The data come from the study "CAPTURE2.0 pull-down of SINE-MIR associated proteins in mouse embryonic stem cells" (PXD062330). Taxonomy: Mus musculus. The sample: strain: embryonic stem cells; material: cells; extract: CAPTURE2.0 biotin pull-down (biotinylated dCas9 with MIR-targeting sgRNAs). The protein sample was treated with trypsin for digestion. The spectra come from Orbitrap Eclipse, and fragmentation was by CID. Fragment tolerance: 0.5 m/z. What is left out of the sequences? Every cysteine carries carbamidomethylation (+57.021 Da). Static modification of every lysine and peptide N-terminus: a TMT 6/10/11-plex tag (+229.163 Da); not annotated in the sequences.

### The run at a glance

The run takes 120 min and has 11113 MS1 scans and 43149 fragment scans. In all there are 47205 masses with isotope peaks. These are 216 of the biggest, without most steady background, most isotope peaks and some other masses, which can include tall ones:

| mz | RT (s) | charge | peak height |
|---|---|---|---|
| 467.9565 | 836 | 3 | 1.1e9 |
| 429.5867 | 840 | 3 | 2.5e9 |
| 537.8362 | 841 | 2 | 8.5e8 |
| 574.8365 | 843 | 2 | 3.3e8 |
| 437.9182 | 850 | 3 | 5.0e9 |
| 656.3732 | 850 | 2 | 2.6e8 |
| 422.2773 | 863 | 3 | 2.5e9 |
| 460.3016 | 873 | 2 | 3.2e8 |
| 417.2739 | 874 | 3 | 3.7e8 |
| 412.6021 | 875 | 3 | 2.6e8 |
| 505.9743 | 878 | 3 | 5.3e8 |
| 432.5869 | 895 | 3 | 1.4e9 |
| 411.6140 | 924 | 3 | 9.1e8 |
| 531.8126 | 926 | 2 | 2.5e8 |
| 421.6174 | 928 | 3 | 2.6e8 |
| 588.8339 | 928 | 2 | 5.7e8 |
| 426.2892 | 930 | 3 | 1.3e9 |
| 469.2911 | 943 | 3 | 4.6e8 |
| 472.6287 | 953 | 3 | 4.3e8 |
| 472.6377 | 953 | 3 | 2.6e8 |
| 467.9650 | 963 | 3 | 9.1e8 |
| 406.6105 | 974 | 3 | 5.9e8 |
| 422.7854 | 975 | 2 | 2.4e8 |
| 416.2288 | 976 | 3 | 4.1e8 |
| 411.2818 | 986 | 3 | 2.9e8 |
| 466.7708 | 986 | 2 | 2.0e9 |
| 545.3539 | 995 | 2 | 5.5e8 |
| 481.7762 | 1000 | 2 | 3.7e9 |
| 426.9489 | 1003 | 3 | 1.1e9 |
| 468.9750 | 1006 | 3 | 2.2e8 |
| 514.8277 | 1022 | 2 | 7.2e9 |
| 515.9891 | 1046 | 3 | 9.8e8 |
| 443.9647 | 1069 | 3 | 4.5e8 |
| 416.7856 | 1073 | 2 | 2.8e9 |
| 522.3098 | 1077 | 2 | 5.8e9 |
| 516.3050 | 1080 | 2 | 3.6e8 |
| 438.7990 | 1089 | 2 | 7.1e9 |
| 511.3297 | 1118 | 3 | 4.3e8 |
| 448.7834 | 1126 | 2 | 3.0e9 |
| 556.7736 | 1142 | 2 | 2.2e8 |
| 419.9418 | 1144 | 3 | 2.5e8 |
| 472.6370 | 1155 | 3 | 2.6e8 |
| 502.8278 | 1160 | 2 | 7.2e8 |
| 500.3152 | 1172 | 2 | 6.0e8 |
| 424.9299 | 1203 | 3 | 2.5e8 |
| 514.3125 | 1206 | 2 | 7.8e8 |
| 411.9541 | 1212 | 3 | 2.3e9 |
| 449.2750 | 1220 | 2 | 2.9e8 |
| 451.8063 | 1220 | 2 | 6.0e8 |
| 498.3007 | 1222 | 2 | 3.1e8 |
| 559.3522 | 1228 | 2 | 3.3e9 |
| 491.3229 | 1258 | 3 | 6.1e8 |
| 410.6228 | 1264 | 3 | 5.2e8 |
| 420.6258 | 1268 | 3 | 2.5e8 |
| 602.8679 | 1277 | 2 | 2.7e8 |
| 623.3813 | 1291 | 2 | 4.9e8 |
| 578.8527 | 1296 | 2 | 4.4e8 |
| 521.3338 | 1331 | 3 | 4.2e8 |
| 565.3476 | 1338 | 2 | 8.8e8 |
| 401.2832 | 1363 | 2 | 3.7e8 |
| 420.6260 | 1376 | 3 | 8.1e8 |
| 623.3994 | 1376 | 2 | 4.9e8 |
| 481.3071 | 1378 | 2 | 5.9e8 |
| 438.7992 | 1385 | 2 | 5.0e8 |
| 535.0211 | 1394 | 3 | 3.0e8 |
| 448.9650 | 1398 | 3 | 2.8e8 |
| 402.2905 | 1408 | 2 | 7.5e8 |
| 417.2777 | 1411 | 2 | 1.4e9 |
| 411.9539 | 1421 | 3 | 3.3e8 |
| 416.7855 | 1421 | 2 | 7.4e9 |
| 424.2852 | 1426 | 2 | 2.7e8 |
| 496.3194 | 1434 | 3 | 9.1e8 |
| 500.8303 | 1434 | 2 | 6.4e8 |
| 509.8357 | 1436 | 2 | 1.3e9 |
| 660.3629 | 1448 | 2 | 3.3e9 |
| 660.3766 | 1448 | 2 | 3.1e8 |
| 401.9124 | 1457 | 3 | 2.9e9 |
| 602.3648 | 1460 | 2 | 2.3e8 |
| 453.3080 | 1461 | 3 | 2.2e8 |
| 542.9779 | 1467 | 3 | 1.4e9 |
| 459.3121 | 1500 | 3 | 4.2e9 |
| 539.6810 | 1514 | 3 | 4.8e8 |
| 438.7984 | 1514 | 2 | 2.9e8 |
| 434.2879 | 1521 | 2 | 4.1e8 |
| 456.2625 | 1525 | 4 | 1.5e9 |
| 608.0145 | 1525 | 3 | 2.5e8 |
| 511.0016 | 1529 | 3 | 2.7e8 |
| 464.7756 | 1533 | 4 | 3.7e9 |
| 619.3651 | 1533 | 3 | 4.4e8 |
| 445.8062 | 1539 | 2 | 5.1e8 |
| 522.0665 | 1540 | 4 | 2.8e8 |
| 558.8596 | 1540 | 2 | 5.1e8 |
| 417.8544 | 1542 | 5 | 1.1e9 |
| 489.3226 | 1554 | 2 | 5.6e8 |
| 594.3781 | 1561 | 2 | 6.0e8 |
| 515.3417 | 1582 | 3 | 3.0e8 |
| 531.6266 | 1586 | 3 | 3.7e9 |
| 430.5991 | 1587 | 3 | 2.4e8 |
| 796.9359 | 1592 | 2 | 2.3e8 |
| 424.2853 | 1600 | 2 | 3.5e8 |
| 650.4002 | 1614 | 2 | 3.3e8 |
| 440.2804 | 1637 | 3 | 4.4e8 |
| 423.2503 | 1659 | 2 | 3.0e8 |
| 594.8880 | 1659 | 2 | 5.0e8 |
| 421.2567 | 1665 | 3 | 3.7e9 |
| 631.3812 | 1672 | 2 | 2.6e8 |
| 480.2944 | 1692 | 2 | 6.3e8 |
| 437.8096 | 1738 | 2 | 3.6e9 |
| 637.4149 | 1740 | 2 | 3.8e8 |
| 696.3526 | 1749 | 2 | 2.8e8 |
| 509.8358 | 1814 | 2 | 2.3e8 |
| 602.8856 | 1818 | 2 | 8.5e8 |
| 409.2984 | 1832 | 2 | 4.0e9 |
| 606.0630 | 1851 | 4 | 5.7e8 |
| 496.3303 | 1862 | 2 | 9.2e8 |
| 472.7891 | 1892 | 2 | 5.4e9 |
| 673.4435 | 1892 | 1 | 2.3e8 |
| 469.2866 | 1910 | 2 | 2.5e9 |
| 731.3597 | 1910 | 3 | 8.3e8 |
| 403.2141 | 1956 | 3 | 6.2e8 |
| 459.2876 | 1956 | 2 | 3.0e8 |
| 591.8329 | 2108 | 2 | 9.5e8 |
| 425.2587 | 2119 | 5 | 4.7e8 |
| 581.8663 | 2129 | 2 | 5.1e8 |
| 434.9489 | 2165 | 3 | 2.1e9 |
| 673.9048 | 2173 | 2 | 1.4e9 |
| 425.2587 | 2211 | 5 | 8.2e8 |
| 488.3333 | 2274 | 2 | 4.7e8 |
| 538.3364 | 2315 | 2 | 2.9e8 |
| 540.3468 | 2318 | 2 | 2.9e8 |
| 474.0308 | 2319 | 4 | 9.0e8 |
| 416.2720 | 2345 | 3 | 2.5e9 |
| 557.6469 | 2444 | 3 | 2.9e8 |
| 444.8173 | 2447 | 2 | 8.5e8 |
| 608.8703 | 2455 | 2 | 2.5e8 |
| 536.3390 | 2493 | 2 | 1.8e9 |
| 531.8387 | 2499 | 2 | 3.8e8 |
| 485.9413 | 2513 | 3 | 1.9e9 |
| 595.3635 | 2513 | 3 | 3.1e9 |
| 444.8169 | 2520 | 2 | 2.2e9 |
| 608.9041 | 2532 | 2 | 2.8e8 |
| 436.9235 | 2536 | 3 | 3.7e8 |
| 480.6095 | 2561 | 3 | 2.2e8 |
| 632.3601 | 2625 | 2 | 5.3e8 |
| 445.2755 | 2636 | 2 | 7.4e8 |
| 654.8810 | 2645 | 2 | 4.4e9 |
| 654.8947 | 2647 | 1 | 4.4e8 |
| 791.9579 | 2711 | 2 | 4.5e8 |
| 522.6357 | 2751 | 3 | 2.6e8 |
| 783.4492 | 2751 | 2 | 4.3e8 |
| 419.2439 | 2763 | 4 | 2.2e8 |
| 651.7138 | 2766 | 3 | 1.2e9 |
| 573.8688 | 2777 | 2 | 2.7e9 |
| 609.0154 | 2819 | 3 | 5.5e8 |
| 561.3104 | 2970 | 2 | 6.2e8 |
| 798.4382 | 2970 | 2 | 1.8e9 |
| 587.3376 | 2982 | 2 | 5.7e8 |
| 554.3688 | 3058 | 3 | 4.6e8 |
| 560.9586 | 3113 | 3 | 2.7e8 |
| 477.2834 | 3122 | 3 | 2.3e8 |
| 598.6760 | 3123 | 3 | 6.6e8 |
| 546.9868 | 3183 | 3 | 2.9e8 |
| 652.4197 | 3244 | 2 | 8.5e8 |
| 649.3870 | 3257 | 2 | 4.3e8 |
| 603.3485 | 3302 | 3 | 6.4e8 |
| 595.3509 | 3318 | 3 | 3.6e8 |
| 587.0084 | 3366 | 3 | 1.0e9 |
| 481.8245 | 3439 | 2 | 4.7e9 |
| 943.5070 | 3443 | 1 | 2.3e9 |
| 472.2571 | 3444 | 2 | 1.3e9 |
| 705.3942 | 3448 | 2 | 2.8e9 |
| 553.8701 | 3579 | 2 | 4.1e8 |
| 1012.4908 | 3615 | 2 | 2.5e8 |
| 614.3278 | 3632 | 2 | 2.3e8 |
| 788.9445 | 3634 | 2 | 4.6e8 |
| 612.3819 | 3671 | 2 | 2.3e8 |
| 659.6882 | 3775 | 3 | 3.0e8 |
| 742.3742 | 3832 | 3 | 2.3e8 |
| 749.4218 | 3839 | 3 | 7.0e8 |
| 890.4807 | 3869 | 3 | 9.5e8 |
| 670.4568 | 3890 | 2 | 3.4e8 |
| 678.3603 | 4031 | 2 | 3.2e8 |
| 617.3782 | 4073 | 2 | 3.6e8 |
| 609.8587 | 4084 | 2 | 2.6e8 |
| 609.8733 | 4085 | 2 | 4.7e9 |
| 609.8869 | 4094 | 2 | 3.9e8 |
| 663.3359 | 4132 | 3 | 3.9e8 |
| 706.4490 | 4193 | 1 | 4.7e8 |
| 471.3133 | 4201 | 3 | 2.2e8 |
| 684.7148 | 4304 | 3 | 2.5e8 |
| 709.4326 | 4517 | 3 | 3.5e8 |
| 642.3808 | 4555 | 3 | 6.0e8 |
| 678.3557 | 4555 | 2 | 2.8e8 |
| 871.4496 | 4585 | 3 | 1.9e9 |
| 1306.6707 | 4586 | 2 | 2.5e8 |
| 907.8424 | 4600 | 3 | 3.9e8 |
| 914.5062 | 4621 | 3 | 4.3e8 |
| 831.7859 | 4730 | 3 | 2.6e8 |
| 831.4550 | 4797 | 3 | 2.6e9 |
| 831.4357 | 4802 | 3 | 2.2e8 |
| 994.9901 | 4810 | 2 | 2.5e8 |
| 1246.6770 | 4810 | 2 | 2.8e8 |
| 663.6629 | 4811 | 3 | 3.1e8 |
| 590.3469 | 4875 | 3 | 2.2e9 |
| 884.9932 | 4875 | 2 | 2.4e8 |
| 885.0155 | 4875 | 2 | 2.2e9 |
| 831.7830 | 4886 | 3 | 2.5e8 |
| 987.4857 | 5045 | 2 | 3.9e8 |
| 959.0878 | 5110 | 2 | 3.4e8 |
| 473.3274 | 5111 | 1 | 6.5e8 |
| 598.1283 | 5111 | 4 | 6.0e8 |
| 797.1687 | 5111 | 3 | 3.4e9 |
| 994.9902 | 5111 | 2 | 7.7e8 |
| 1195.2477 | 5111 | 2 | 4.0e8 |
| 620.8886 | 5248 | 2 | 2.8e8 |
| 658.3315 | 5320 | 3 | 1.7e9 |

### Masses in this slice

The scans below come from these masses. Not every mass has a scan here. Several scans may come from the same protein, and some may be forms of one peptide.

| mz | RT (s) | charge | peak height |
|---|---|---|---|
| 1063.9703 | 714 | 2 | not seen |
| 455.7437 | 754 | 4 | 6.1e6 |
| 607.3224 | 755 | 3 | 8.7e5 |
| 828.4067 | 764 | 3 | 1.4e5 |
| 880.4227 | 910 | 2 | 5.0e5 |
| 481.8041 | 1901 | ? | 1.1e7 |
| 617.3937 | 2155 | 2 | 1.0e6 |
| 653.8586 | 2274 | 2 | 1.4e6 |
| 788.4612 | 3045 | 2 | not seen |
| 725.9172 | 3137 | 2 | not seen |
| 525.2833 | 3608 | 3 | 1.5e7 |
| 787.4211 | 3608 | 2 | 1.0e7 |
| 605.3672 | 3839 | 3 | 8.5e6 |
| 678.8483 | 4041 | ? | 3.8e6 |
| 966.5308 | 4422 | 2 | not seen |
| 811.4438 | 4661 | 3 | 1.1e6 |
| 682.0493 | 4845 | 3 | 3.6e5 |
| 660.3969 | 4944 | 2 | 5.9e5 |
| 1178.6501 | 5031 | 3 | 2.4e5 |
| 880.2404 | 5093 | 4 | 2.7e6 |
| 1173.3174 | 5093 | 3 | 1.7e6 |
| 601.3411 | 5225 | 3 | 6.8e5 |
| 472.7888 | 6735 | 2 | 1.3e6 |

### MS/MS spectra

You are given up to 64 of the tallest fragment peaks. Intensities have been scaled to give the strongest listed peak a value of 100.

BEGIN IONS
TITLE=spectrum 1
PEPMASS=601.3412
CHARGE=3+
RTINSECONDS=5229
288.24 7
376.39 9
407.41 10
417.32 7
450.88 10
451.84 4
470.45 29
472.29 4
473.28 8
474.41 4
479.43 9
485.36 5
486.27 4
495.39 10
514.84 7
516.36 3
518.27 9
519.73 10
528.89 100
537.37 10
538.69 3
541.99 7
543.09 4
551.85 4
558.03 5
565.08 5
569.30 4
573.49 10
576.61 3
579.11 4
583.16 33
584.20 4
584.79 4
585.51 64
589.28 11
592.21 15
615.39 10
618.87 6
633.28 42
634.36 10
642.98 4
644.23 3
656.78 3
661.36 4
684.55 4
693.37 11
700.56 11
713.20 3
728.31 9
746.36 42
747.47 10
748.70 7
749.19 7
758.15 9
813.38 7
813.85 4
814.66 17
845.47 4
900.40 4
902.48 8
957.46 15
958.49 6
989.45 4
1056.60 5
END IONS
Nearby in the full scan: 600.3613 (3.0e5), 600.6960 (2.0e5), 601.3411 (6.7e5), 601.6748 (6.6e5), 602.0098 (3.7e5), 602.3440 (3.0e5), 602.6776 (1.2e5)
Proposed peptide: IEEVLSGVLDTELR
Conf.: 0.99
Protein: Protein SON (Son, Q9QX47)
Annotation: {"528.89": "b8++", "585.51": "b9++", "746.36": "y6", "633.28": "y5", "470.45": "b7-H2O++", "814.66": "b13++", "957.46": "b7", "693.37": "b11++", "747.47": "y6 isotope", "450.88": "b6++", "495.39": "y9++", "407.41": "b5++", "519.73": "b8-H2O++", "634.36": "y5 isotope", "518.27": "y4", "728.31": "y6-H2O", "758.15": "b12++", "479.43": "b7++", "902.48": "y8", "417.32": "y3", "288.24": "y2", "813.38": "b5", "958.49": "b7 isotope", "1056.60": "b8", "642.98": "b10++", "845.47": "y7", "900.40": "b6", "989.45": "y9", "472.29": "b2", "551.85": "y10++"}

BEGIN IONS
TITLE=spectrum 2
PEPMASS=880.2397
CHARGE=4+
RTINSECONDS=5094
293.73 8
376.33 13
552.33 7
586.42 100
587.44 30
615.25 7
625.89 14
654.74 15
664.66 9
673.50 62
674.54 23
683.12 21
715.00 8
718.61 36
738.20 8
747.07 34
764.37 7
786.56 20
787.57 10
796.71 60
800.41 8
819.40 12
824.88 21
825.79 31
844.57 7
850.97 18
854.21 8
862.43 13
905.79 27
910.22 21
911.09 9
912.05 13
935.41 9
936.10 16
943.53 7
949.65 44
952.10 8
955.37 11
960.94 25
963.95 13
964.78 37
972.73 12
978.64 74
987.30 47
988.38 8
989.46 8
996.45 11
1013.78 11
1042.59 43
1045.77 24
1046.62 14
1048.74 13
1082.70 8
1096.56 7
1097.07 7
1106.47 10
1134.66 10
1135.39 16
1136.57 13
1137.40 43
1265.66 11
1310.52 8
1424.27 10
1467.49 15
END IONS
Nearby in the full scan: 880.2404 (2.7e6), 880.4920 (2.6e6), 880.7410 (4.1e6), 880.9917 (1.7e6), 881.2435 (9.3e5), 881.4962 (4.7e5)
Proposed peptide: GSMGTGVGLGGFGGAGVGGITAVTVNQSLLSPLK
Conf.: 0.99
Protein: Keratin, type II cytoskeletal 8 (Krt8, P11679) (or a close relative)
Annotation: {"586.42": "y3", "673.50": "y4", "796.71": "b17++", "987.30": "b22-H2O++", "1042.59": "y19++", "718.61": "b15++", "747.07": "b16++", "587.44": "y3 isotope", "960.94": "b21++", "1045.77": "b23++", "674.54": "y4 isotope", "683.12": "b14++", "824.88": "b18++", "910.22": "b20++", "786.56": "y5", "625.89": "b12++", "376.33": "y1", "963.95": "y17++", "819.40": "b7", "1265.66": "y25++", "996.45": "b22++", "1013.78": "y18++", "787.57": "y5 isotope", "1106.47": "y21++", "1134.66": "y22++", "664.66": "y10++", "989.46": "b9", "293.73": "y3++", "715.00": "y11++", "800.41": "y13++", "1310.52": "b28++", "764.37": "y12++", "615.25": "y9++", "552.33": "b11++", "844.57": "b19-H2O++"}

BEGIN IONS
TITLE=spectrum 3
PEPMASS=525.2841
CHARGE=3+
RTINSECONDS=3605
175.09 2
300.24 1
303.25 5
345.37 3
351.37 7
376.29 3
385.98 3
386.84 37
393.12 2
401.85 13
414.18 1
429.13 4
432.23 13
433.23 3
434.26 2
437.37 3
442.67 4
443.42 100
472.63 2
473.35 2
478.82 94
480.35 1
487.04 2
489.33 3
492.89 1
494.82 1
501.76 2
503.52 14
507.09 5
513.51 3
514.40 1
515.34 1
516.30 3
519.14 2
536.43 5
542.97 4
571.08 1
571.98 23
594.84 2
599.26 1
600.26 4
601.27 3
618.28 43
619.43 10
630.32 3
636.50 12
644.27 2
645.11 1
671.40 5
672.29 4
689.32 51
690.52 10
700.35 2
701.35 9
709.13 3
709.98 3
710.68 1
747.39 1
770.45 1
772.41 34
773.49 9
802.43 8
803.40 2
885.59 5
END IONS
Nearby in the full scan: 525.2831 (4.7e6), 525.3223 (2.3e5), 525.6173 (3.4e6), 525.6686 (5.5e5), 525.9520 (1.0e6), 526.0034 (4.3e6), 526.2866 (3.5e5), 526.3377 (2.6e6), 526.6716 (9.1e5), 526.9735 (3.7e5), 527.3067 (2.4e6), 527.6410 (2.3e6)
Proposed peptide: ASLEAAIADAEQR
Conf.: 0.99
Protein: Keratin, type II cytoskeletal 8 (Krt8, P11679) (or a close relative)
Annotation: {"443.42": "b7++", "478.82": "b8++", "689.32": "y6", "618.28": "y5", "386.84": "b6++", "772.41": "b6", "571.98": "b10++", "401.85": "y7++", "432.23": "y3", "636.50": "b11++", "690.52": "y6 isotope", "619.43": "y5 isotope", "773.49": "b6 isotope", "701.35": "b5", "802.43": "y7", "536.43": "b9++", "885.59": "b7", "303.25": "y2", "600.26": "y5-H2O", "437.37": "y8++", "433.23": "y3 isotope", "630.32": "b4", "345.37": "y6++", "175.09": "y1", "803.40": "y7 isotope", "700.35": "b12++"}

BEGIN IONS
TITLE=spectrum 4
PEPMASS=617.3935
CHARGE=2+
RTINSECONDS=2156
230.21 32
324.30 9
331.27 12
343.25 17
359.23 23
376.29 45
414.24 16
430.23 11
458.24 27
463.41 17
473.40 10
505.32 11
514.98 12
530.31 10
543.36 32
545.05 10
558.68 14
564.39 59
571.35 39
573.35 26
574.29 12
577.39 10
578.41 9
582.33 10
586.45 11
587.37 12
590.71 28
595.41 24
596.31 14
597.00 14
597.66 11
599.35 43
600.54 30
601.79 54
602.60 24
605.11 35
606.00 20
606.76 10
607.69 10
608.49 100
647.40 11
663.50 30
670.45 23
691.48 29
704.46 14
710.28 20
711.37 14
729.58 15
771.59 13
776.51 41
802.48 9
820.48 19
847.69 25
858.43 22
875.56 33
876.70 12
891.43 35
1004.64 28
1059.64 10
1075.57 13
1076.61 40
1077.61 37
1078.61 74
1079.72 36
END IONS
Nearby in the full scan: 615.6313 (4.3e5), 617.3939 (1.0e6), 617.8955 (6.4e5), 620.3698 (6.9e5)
Proposed peptide: EVIVTSK
Conf.: 0.99
Protein: Cyclin-dependent kinase 12 (Cdk12, Q14AX6)
Annotation: {"608.49": "parent-H2O++", "564.39": "y3", "376.29": "y1", "776.51": "y5", "571.35": "b3", "875.56": "y6", "543.36": "a3", "663.50": "y4", "458.24": "b2", "359.23": "b1", "670.45": "b4", "858.43": "b6", "463.41": "y2", "771.59": "b5", "876.70": "y6 isotope", "331.27": "a1", "430.23": "a2"}

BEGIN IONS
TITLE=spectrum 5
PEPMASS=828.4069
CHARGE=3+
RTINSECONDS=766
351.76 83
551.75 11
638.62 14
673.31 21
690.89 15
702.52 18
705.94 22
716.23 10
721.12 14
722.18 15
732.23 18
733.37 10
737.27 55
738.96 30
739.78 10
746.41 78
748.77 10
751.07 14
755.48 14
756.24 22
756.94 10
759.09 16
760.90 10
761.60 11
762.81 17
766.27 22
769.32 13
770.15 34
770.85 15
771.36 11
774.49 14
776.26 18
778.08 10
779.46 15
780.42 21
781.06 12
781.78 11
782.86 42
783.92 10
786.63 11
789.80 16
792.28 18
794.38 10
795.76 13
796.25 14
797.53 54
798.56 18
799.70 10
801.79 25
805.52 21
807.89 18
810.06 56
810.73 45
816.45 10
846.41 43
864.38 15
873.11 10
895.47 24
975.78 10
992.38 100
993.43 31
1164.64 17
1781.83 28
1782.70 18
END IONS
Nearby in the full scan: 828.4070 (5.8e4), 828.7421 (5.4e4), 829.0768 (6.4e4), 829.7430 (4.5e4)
Proposed peptide: KDGSGGASGTSQPSSGGGSSNSR
Conf.: 0.90
Protein: Cyclin-dependent kinase 12 (Cdk12, Q14AX6)
Annotation: {"992.38": "y11", "351.76": "b2++", "746.41": "b12++", "737.27": "b12-H2O++", "846.41": "b4", "993.43": "y11 isotope", "1781.83": "y21", "895.47": "y10", "673.31": "b11-H2O++", "702.52": "b2", "1782.70": "y21 isotope", "762.81": "y17++", "721.12": "y8", "873.11": "b15-H2O++"}

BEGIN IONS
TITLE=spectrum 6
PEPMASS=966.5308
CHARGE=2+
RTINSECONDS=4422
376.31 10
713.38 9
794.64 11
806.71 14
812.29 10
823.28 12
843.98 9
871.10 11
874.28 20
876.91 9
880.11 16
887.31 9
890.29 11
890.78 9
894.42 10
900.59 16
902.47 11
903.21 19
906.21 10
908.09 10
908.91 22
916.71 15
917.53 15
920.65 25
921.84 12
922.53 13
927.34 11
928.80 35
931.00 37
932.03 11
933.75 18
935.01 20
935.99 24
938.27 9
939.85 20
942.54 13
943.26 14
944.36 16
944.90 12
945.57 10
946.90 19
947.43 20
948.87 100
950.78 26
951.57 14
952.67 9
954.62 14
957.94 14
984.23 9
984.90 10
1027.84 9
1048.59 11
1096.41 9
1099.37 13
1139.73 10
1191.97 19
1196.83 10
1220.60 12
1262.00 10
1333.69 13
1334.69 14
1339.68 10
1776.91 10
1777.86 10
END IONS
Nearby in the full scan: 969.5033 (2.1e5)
Proposed peptide: LQQFQCGELPLLTR
Conf.: 0.60
Protein: CST complex subunit CTC1 (Ctc1, Q5SUQ9), if the peptide is right
Annotation: {"874.28": "b5", "1333.69": "y11 or b9", "1220.60": "b8"}

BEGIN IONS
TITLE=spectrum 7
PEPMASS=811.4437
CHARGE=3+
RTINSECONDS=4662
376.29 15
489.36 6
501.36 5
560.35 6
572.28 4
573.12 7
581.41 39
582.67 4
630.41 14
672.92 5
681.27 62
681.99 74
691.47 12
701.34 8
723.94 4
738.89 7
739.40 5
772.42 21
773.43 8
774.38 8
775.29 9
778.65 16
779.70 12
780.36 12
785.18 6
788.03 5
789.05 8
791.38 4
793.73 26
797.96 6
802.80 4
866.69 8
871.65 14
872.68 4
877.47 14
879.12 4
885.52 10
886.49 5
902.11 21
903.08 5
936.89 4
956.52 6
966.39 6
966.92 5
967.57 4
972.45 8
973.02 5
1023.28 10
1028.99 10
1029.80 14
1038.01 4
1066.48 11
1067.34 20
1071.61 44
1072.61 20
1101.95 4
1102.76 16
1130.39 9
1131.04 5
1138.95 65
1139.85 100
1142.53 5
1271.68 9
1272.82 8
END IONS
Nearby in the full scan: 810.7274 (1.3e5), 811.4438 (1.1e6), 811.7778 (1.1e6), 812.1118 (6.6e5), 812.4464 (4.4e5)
Compared with scan 3, the neutral mass is about 858.48 Da heavier. Recurring here: that scan's b4, b5, b6 and b7. Shifted by that mass, divided by the ion's charge: that scan's y6++ to 774.38 (y12++ here), y8++ to 866.69 (y14++ here).
Proposed peptide: ASLEAAIADAEQRGEMAIK
Conf.: 0.99
Protein: Keratin, type II cytoskeletal 8 (Krt8, P11679) (or a close relative)
Annotation: {"681.27": "y10++", "1071.61": "b9", "581.41": "y8++", "902.11": "y15++", "772.42": "b6", "1072.61": "b9 isotope", "778.65": "b13++", "376.29": "y1", "877.47": "y6", "630.41": "b4", "871.65": "b15++", "691.47": "y4", "1066.48": "y18++", "1028.99": "b18++", "885.52": "b7", "1023.28": "y17++", "1271.68": "b11", "866.69": "y14++", "774.38": "y12++", "701.34": "b5", "1272.82": "b11 isotope", "773.43": "b6 isotope", "972.45": "b17++", "738.89": "y11++", "560.35": "y3", "797.96": "b14-H2O++", "489.36": "y2", "956.52": "b8", "1142.53": "b10", "886.49": "b7 isotope", "501.36": "b3", "936.89": "b16++"}

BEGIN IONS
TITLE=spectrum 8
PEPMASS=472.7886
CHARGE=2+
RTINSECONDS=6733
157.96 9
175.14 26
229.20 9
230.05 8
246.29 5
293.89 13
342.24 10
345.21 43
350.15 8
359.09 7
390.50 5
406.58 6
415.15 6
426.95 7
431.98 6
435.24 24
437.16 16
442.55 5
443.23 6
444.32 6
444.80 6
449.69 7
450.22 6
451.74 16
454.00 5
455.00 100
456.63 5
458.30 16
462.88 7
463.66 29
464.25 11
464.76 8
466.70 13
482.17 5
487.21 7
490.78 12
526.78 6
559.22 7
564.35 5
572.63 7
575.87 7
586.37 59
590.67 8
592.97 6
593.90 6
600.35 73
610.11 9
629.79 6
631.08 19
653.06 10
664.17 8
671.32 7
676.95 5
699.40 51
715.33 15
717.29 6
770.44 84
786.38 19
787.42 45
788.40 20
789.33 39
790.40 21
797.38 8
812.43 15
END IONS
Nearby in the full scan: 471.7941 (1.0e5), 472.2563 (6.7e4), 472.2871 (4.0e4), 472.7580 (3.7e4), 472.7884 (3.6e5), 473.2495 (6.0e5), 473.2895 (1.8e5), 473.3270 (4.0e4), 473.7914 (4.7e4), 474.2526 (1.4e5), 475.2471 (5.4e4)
Proposed peptide: unknown

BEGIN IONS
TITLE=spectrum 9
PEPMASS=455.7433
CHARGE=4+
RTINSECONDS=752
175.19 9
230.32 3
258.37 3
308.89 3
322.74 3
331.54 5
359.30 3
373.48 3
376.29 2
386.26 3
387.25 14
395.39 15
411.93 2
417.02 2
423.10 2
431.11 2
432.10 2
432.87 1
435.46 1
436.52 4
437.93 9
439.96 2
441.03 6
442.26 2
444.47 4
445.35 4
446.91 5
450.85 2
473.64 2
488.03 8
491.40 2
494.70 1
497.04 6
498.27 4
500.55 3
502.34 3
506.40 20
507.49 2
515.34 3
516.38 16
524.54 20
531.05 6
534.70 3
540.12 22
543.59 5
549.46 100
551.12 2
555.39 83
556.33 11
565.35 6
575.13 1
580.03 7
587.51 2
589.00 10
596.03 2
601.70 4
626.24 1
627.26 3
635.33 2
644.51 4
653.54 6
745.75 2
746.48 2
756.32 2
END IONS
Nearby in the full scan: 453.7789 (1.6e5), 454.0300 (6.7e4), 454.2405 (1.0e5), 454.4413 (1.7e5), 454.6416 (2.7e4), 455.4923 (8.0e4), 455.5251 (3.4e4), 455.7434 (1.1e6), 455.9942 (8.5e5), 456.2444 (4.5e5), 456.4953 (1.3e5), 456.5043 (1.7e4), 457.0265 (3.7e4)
Proposed peptide: EREEEEQKER
Conf.: 0.99
Protein: Apoptotic chromatin condensation inducer in the nucleus (Acin1, Q9JIX8)
Annotation: {"549.46": "b9+++", "524.54": "y6++", "506.40": "b8+++", "516.38": "b6++", "395.39": "y4++", "589.00": "y7++", "175.19": "y1", "488.03": "y9+++", "653.54": "y8++", "359.30": "b1", "515.34": "b2"}

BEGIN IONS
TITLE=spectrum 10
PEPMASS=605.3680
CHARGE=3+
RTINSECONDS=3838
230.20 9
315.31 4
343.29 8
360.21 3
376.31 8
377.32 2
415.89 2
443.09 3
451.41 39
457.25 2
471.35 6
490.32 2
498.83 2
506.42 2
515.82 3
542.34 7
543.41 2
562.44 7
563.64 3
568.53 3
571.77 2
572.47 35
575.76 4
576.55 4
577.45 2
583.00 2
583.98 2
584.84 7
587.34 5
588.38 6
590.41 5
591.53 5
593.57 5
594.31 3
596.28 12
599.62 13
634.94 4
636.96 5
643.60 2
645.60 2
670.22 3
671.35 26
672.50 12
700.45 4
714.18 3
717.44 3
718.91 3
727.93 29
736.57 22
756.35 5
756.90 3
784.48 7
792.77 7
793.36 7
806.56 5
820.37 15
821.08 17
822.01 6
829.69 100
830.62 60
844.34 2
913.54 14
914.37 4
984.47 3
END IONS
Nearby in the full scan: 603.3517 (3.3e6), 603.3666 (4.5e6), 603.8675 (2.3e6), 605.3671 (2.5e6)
Proposed peptide: LQAEIEALKGQR
Conf.: 0.99
Protein: Keratin, type II cytoskeletal 8 (Krt8, P11679) (or a close relative)
Annotation: {"451.41": "y6++", "572.47": "y8++", "671.35": "b4", "736.57": "y11++", "820.37": "b11++", "913.54": "b6", "599.62": "parent-H2O+++", "343.29": "b1", "784.48": "b5", "542.34": "b3", "471.35": "b2", "636.96": "y9++", "700.45": "y4-NH3", "315.31": "a1", "914.37": "b6 isotope", "360.21": "y3", "717.44": "y4", "515.82": "y7++", "984.47": "b7", "543.41": "b3 isotope", "457.25": "b6++"}

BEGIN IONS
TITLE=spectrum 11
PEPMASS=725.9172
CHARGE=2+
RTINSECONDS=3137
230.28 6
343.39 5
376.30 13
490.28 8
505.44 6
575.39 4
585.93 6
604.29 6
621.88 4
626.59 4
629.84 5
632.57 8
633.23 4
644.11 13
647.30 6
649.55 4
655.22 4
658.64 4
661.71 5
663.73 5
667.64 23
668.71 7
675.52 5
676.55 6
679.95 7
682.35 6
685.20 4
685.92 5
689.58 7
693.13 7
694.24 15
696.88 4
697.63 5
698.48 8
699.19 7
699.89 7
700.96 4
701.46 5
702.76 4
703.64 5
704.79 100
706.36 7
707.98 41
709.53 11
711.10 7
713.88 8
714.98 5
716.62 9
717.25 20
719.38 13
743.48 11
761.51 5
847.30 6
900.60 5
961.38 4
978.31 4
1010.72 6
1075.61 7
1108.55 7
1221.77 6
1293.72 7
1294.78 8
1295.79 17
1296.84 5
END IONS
Proposed peptide: LFNDVQEK
Conf.: 0.99
Protein: RNA cytidine acetyltransferase (Nat10, Q8K224)
Annotation: {"719.38": "b4", "376.30": "y1", "716.62": "parent-H2O++", "490.28": "b2", "1075.61": "b7", "1108.55": "y7", "604.29": "b3", "505.44": "y2", "701.46": "b4-H2O", "343.39": "b1", "633.23": "y3"}

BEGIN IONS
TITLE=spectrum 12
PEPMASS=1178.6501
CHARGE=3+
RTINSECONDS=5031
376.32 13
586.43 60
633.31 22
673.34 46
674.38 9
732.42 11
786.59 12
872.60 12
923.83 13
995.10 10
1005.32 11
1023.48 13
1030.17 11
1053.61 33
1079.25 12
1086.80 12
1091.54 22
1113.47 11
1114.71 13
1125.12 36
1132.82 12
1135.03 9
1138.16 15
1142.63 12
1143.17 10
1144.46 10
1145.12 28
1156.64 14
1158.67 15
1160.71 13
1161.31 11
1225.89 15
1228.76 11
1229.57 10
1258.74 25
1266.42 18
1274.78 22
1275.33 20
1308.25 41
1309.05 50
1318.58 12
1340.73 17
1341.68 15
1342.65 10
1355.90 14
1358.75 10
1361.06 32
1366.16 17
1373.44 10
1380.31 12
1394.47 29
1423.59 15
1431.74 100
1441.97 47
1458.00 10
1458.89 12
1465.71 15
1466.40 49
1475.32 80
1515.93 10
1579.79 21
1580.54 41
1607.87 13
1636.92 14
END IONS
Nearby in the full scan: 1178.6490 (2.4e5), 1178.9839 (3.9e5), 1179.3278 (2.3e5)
Against scan 2, this peptide measures about 16.00 Da heavier. Shared peaks include scan 2's y1, y3, y4, y5 and y22++. Shifted by that mass, divided by the ion's charge: scan 2's b9 to 1005.32, b23++ to 1053.61, b28++ to 1318.58.
Proposed peptide: GSM(+15.99)GTGVGLGGFGGAGVGGITAVTVNQSLLSPLK
Conf.: 0.90
Protein: Keratin, type II cytoskeletal 8 (Krt8, P11679) (or a close relative)
Annotation: {"1431.74": "b30++", "586.43": "y3", "1309.05": "b28-H2O++", "673.34": "y4", "1053.61": "b23++", "1091.54": "a11", "1274.78": "b27++", "1579.79": "b33++", "1266.42": "b12", "1465.71": "b31-H2O++", "1607.87": "b17", "376.32": "y1", "1114.71": "y8", "786.59": "y5", "1318.58": "b28++", "1005.32": "b9", "1228.76": "y9", "1229.57": "y9 isotope", "995.10": "b22-H2O++", "1135.03": "y22++", "674.38": "y4 isotope"}

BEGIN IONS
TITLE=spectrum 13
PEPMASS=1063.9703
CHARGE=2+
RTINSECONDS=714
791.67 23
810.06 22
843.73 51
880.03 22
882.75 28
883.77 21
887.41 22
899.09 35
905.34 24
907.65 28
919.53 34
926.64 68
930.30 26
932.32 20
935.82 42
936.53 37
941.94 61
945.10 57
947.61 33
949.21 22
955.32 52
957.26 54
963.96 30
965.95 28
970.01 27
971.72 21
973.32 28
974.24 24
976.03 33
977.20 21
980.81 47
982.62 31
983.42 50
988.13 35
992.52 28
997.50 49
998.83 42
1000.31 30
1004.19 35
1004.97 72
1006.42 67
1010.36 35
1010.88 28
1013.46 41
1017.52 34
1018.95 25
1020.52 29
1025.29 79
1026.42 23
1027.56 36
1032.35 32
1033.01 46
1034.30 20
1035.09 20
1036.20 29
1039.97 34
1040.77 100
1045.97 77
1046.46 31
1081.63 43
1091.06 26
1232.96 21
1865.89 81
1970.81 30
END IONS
Proposed peptide: DGSGGASGTSQPSSGGGSSN(+0.98)SR
Conf.: 0.35
Also possible: DGSGGASGTSQ(+0.98)PSSGGGSSNSR (0.20)
Positional isomers that this scan does not fully resolve.
Protein: Cyclin-dependent kinase 12 (Cdk12, Q14AX6), if the peptide is right
Annotation (top candidate): {"1865.89": "b20", "1006.42": "b10", "919.53": "b9", "791.67": "y18++"}

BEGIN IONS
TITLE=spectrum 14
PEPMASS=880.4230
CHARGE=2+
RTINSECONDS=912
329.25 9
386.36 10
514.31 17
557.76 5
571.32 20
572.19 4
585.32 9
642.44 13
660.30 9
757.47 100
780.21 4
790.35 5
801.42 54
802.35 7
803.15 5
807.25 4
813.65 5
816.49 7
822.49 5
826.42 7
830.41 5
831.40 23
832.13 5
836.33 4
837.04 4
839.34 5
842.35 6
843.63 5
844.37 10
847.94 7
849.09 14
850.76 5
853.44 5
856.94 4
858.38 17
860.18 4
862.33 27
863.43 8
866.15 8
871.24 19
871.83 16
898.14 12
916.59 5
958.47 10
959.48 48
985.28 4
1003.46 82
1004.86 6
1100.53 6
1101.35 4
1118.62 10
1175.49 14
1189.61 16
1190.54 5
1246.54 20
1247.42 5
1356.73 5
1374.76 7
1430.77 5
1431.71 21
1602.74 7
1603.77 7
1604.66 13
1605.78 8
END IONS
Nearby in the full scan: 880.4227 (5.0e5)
Proposed peptide: GVQAGN(+0.98)SDTEGGQPGR
Conf.: 0.99
Protein: Apoptotic chromatin condensation inducer in the nucleus (Acin1, Q9JIX8)
Annotation: {"757.47": "b6", "1003.46": "y10", "801.42": "y8", "959.48": "b8", "1431.71": "b13", "571.32": "y6", "1246.54": "y13", "871.24": "parent-H2O++", "514.31": "y5 or b3", "1189.61": "b10", "1175.49": "y12", "642.44": "b5", "386.36": "b2", "844.37": "b7", "1118.62": "y11", "585.32": "b4", "329.25": "y3", "1374.76": "y14", "802.35": "y8 isotope", "816.49": "a7", "826.42": "b7-H2O", "1100.53": "y11-H2O", "1356.73": "y14-H2O", "916.59": "y9", "1190.54": "b10 isotope", "1247.42": "y13 isotope", "572.19": "y6 isotope", "1101.35": "y11-H2O isotope"}

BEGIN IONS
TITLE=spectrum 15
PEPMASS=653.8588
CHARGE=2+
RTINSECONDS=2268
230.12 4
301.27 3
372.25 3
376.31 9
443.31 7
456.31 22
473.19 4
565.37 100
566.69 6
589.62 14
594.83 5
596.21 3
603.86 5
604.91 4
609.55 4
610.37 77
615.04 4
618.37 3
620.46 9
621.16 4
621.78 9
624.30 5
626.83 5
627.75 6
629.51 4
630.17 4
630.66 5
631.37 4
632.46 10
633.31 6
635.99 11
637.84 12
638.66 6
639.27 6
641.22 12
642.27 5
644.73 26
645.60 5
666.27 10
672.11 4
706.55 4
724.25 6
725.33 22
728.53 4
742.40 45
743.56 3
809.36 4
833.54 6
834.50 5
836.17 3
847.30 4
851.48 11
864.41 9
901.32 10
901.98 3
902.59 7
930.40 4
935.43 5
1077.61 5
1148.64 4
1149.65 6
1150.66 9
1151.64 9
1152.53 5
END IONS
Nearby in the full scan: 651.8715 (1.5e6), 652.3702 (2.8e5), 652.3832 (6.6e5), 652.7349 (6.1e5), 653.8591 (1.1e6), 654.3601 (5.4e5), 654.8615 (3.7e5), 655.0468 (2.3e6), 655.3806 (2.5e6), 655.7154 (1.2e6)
Proposed peptide: AAAPGLVCYR
Conf.: 0.90
Protein: TERF1-interacting nuclear factor 2 (Tinf2, Q9QXG9)
Annotation: {"644.73": "parent-H2O++", "864.41": "y7", "443.31": "b3", "935.43": "y8", "372.25": "b2", "301.27": "b1"}

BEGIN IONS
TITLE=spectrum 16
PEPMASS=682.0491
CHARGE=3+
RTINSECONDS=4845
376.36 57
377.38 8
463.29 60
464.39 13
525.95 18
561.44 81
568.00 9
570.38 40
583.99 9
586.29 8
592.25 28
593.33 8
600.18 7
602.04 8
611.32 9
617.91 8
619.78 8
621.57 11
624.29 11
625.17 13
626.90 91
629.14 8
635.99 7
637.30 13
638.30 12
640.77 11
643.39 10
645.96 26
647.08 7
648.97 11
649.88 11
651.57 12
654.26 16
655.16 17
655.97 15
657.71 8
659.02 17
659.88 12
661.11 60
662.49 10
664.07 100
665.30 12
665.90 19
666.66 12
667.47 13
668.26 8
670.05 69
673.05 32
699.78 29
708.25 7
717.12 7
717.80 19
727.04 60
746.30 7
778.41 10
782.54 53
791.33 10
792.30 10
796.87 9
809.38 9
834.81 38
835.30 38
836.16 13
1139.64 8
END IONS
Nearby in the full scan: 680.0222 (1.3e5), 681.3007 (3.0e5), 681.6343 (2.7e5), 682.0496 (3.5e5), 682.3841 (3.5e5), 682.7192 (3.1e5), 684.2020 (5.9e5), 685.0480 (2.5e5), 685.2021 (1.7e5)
Proposed peptide: GFEFVTASALISESK
Conf.: 0.99
Protein: Protein SON (Son, Q9QX47)
Annotation: {"626.90": "b10++", "561.44": "b9-H2O++", "463.29": "y2", "727.04": "b12++", "376.36": "y1", "782.54": "b13-H2O++", "570.38": "b9++", "834.81": "b14++", "592.25": "y3", "525.95": "b8-H2O++", "464.39": "y2 isotope", "791.33": "b13++ or b5-H2O", "568.00": "y9++", "809.38": "b5", "593.33": "y3 isotope", "377.38": "y1 isotope", "617.91": "b10-H2O++", "1139.64": "b9"}

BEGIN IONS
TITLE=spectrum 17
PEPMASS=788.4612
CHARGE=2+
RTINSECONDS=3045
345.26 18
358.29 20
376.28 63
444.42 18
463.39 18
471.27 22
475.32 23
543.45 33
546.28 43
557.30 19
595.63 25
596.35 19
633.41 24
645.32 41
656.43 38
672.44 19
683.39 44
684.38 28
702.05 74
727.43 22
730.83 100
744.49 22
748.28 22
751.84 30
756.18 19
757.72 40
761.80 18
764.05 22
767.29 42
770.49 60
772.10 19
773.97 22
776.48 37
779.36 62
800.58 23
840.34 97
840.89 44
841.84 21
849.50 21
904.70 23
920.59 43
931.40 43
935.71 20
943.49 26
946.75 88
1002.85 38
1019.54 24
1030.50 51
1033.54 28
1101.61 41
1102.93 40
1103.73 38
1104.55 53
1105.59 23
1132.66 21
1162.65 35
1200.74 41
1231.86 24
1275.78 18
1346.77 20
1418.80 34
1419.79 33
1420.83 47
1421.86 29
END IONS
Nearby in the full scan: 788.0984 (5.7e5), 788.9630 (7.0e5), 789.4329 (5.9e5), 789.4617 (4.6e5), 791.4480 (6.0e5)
Proposed peptide: AIEEQMVAVK
Conf.: 0.99
Protein: RNA cytidine acetyltransferase (Nat10, Q8K224)
Annotation: {"376.28": "y1", "779.36": "parent-H2O++", "1030.50": "b7", "931.40": "b6", "546.28": "y3", "645.32": "y4", "1101.61": "b8", "1200.74": "b9", "776.48": "y5", "1162.65": "y8", "543.45": "b3", "1033.54": "y7", "475.32": "y2", "358.29": "y1-H2O", "672.44": "b4", "1275.78": "y9"}

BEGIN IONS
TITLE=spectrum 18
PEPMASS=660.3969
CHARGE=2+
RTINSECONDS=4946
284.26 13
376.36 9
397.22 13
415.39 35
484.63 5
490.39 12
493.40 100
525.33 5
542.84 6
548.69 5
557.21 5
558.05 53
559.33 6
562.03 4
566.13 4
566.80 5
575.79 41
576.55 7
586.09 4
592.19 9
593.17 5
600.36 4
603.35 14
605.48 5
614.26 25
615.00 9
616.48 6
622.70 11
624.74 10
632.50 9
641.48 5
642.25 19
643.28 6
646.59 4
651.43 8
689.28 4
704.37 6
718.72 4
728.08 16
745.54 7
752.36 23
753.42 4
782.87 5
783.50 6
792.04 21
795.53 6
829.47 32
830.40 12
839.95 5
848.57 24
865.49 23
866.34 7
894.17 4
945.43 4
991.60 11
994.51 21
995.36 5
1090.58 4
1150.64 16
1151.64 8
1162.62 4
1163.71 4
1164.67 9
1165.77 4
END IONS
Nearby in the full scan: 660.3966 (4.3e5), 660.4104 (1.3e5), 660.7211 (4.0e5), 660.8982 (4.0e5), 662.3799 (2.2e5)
Proposed peptide: VVEFLQSLR
Conf.: 0.90
Protein: TERF1-interacting nuclear factor 2 (Tinf2, Q9QXG9)
Annotation: {"991.60": "y8", "651.43": "parent-H2O++", "745.54": "y6-H2O", "616.48": "y5", "704.37": "b4", "557.21": "b3", "945.43": "b6"}

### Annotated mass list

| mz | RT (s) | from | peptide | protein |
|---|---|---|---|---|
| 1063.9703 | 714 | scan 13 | DGSGGASGTSQPSSGGGSSN(+0.98)SR (only a guess) | Cdk12, if the peptide is right |
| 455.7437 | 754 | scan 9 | EREEEEQKER | Acin1 |
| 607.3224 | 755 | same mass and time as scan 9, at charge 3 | EREEEEQKER | Acin1 |
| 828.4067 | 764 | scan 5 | KDGSGGASGTSQPSSGGGSSNSR | Cdk12 |
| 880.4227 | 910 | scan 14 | GVQAGN(+0.98)SDTEGGQPGR | Acin1 |
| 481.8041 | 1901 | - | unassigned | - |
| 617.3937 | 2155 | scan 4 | EVIVTSK | Cdk12 |
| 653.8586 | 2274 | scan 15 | AAAPGLVCYR | Tinf2 |
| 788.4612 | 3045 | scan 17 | AIEEQMVAVK | Nat10 |
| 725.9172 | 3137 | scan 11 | LFNDVQEK | Nat10 |
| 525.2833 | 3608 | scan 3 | ASLEAAIADAEQR | Krt8 (or a close relative) |
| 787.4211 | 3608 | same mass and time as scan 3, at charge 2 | ASLEAAIADAEQR | Krt8 (or a close relative) |
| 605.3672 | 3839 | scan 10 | LQAEIEALKGQR | Krt8 (or a close relative) |
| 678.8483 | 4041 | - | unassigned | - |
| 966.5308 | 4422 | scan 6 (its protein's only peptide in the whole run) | LQQFQCGELPLLTR (uncertain) | Ctc1, if the peptide is right (rests on one peptide) |
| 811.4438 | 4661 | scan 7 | ASLEAAIADAEQRGEMAIK | Krt8 (or a close relative) |
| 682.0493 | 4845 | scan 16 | GFEFVTASALISESK | Son |
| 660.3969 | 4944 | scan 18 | VVEFLQSLR | Tinf2 |
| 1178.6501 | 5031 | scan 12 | GSM(+15.99)GTGVGLGGFGGAGVGGITAVTVNQSLLSPLK | Krt8 (or a close relative) |
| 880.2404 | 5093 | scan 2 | GSMGTGVGLGGFGGAGVGGITAVTVNQSLLSPLK | Krt8 (or a close relative) |
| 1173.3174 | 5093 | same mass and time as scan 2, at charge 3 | GSMGTGVGLGGFGGAGVGGITAVTVNQSLLSPLK | Krt8 (or a close relative) |
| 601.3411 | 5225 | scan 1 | IEEVLSGVLDTELR | Son |
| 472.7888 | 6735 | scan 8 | unassigned | - |

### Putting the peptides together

- Scans 1 and 16: 2 peptides of Protein SON (Son, Q9QX47). These scans cover residues 65-78 and 1638-1652 of its 2444 residues.
- Scans 2, 3, 7, 10 and 12: 4 peptides of Keratin, type II cytoskeletal 8 (Krt8, P11679). These scans cover residues 50-83 and 323-353 of its 490 residues.
- Scans 4 and 5: 2 peptides of Cyclin-dependent kinase 12 (Cdk12, Q14AX6). These scans cover residues 11-33 and 507-513 of its 1484 residues. Scan 13 may belong here too.
- Scans 9 and 14: 2 peptides of Apoptotic chromatin condensation inducer in the nucleus (Acin1, Q9JIX8). These scans cover residues 832-847 and 1253-1262 of its 1338 residues.
- Scans 11 and 17: 2 peptides of RNA cytidine acetyltransferase (Nat10, Q8K224). These scans cover residues 905-922 of its 1024 residues.
- Scans 15 and 18: 2 peptides of TERF1-interacting nuclear factor 2 (Tinf2, Q9QXG9). These scans cover residues 34-52 of its 341 residues.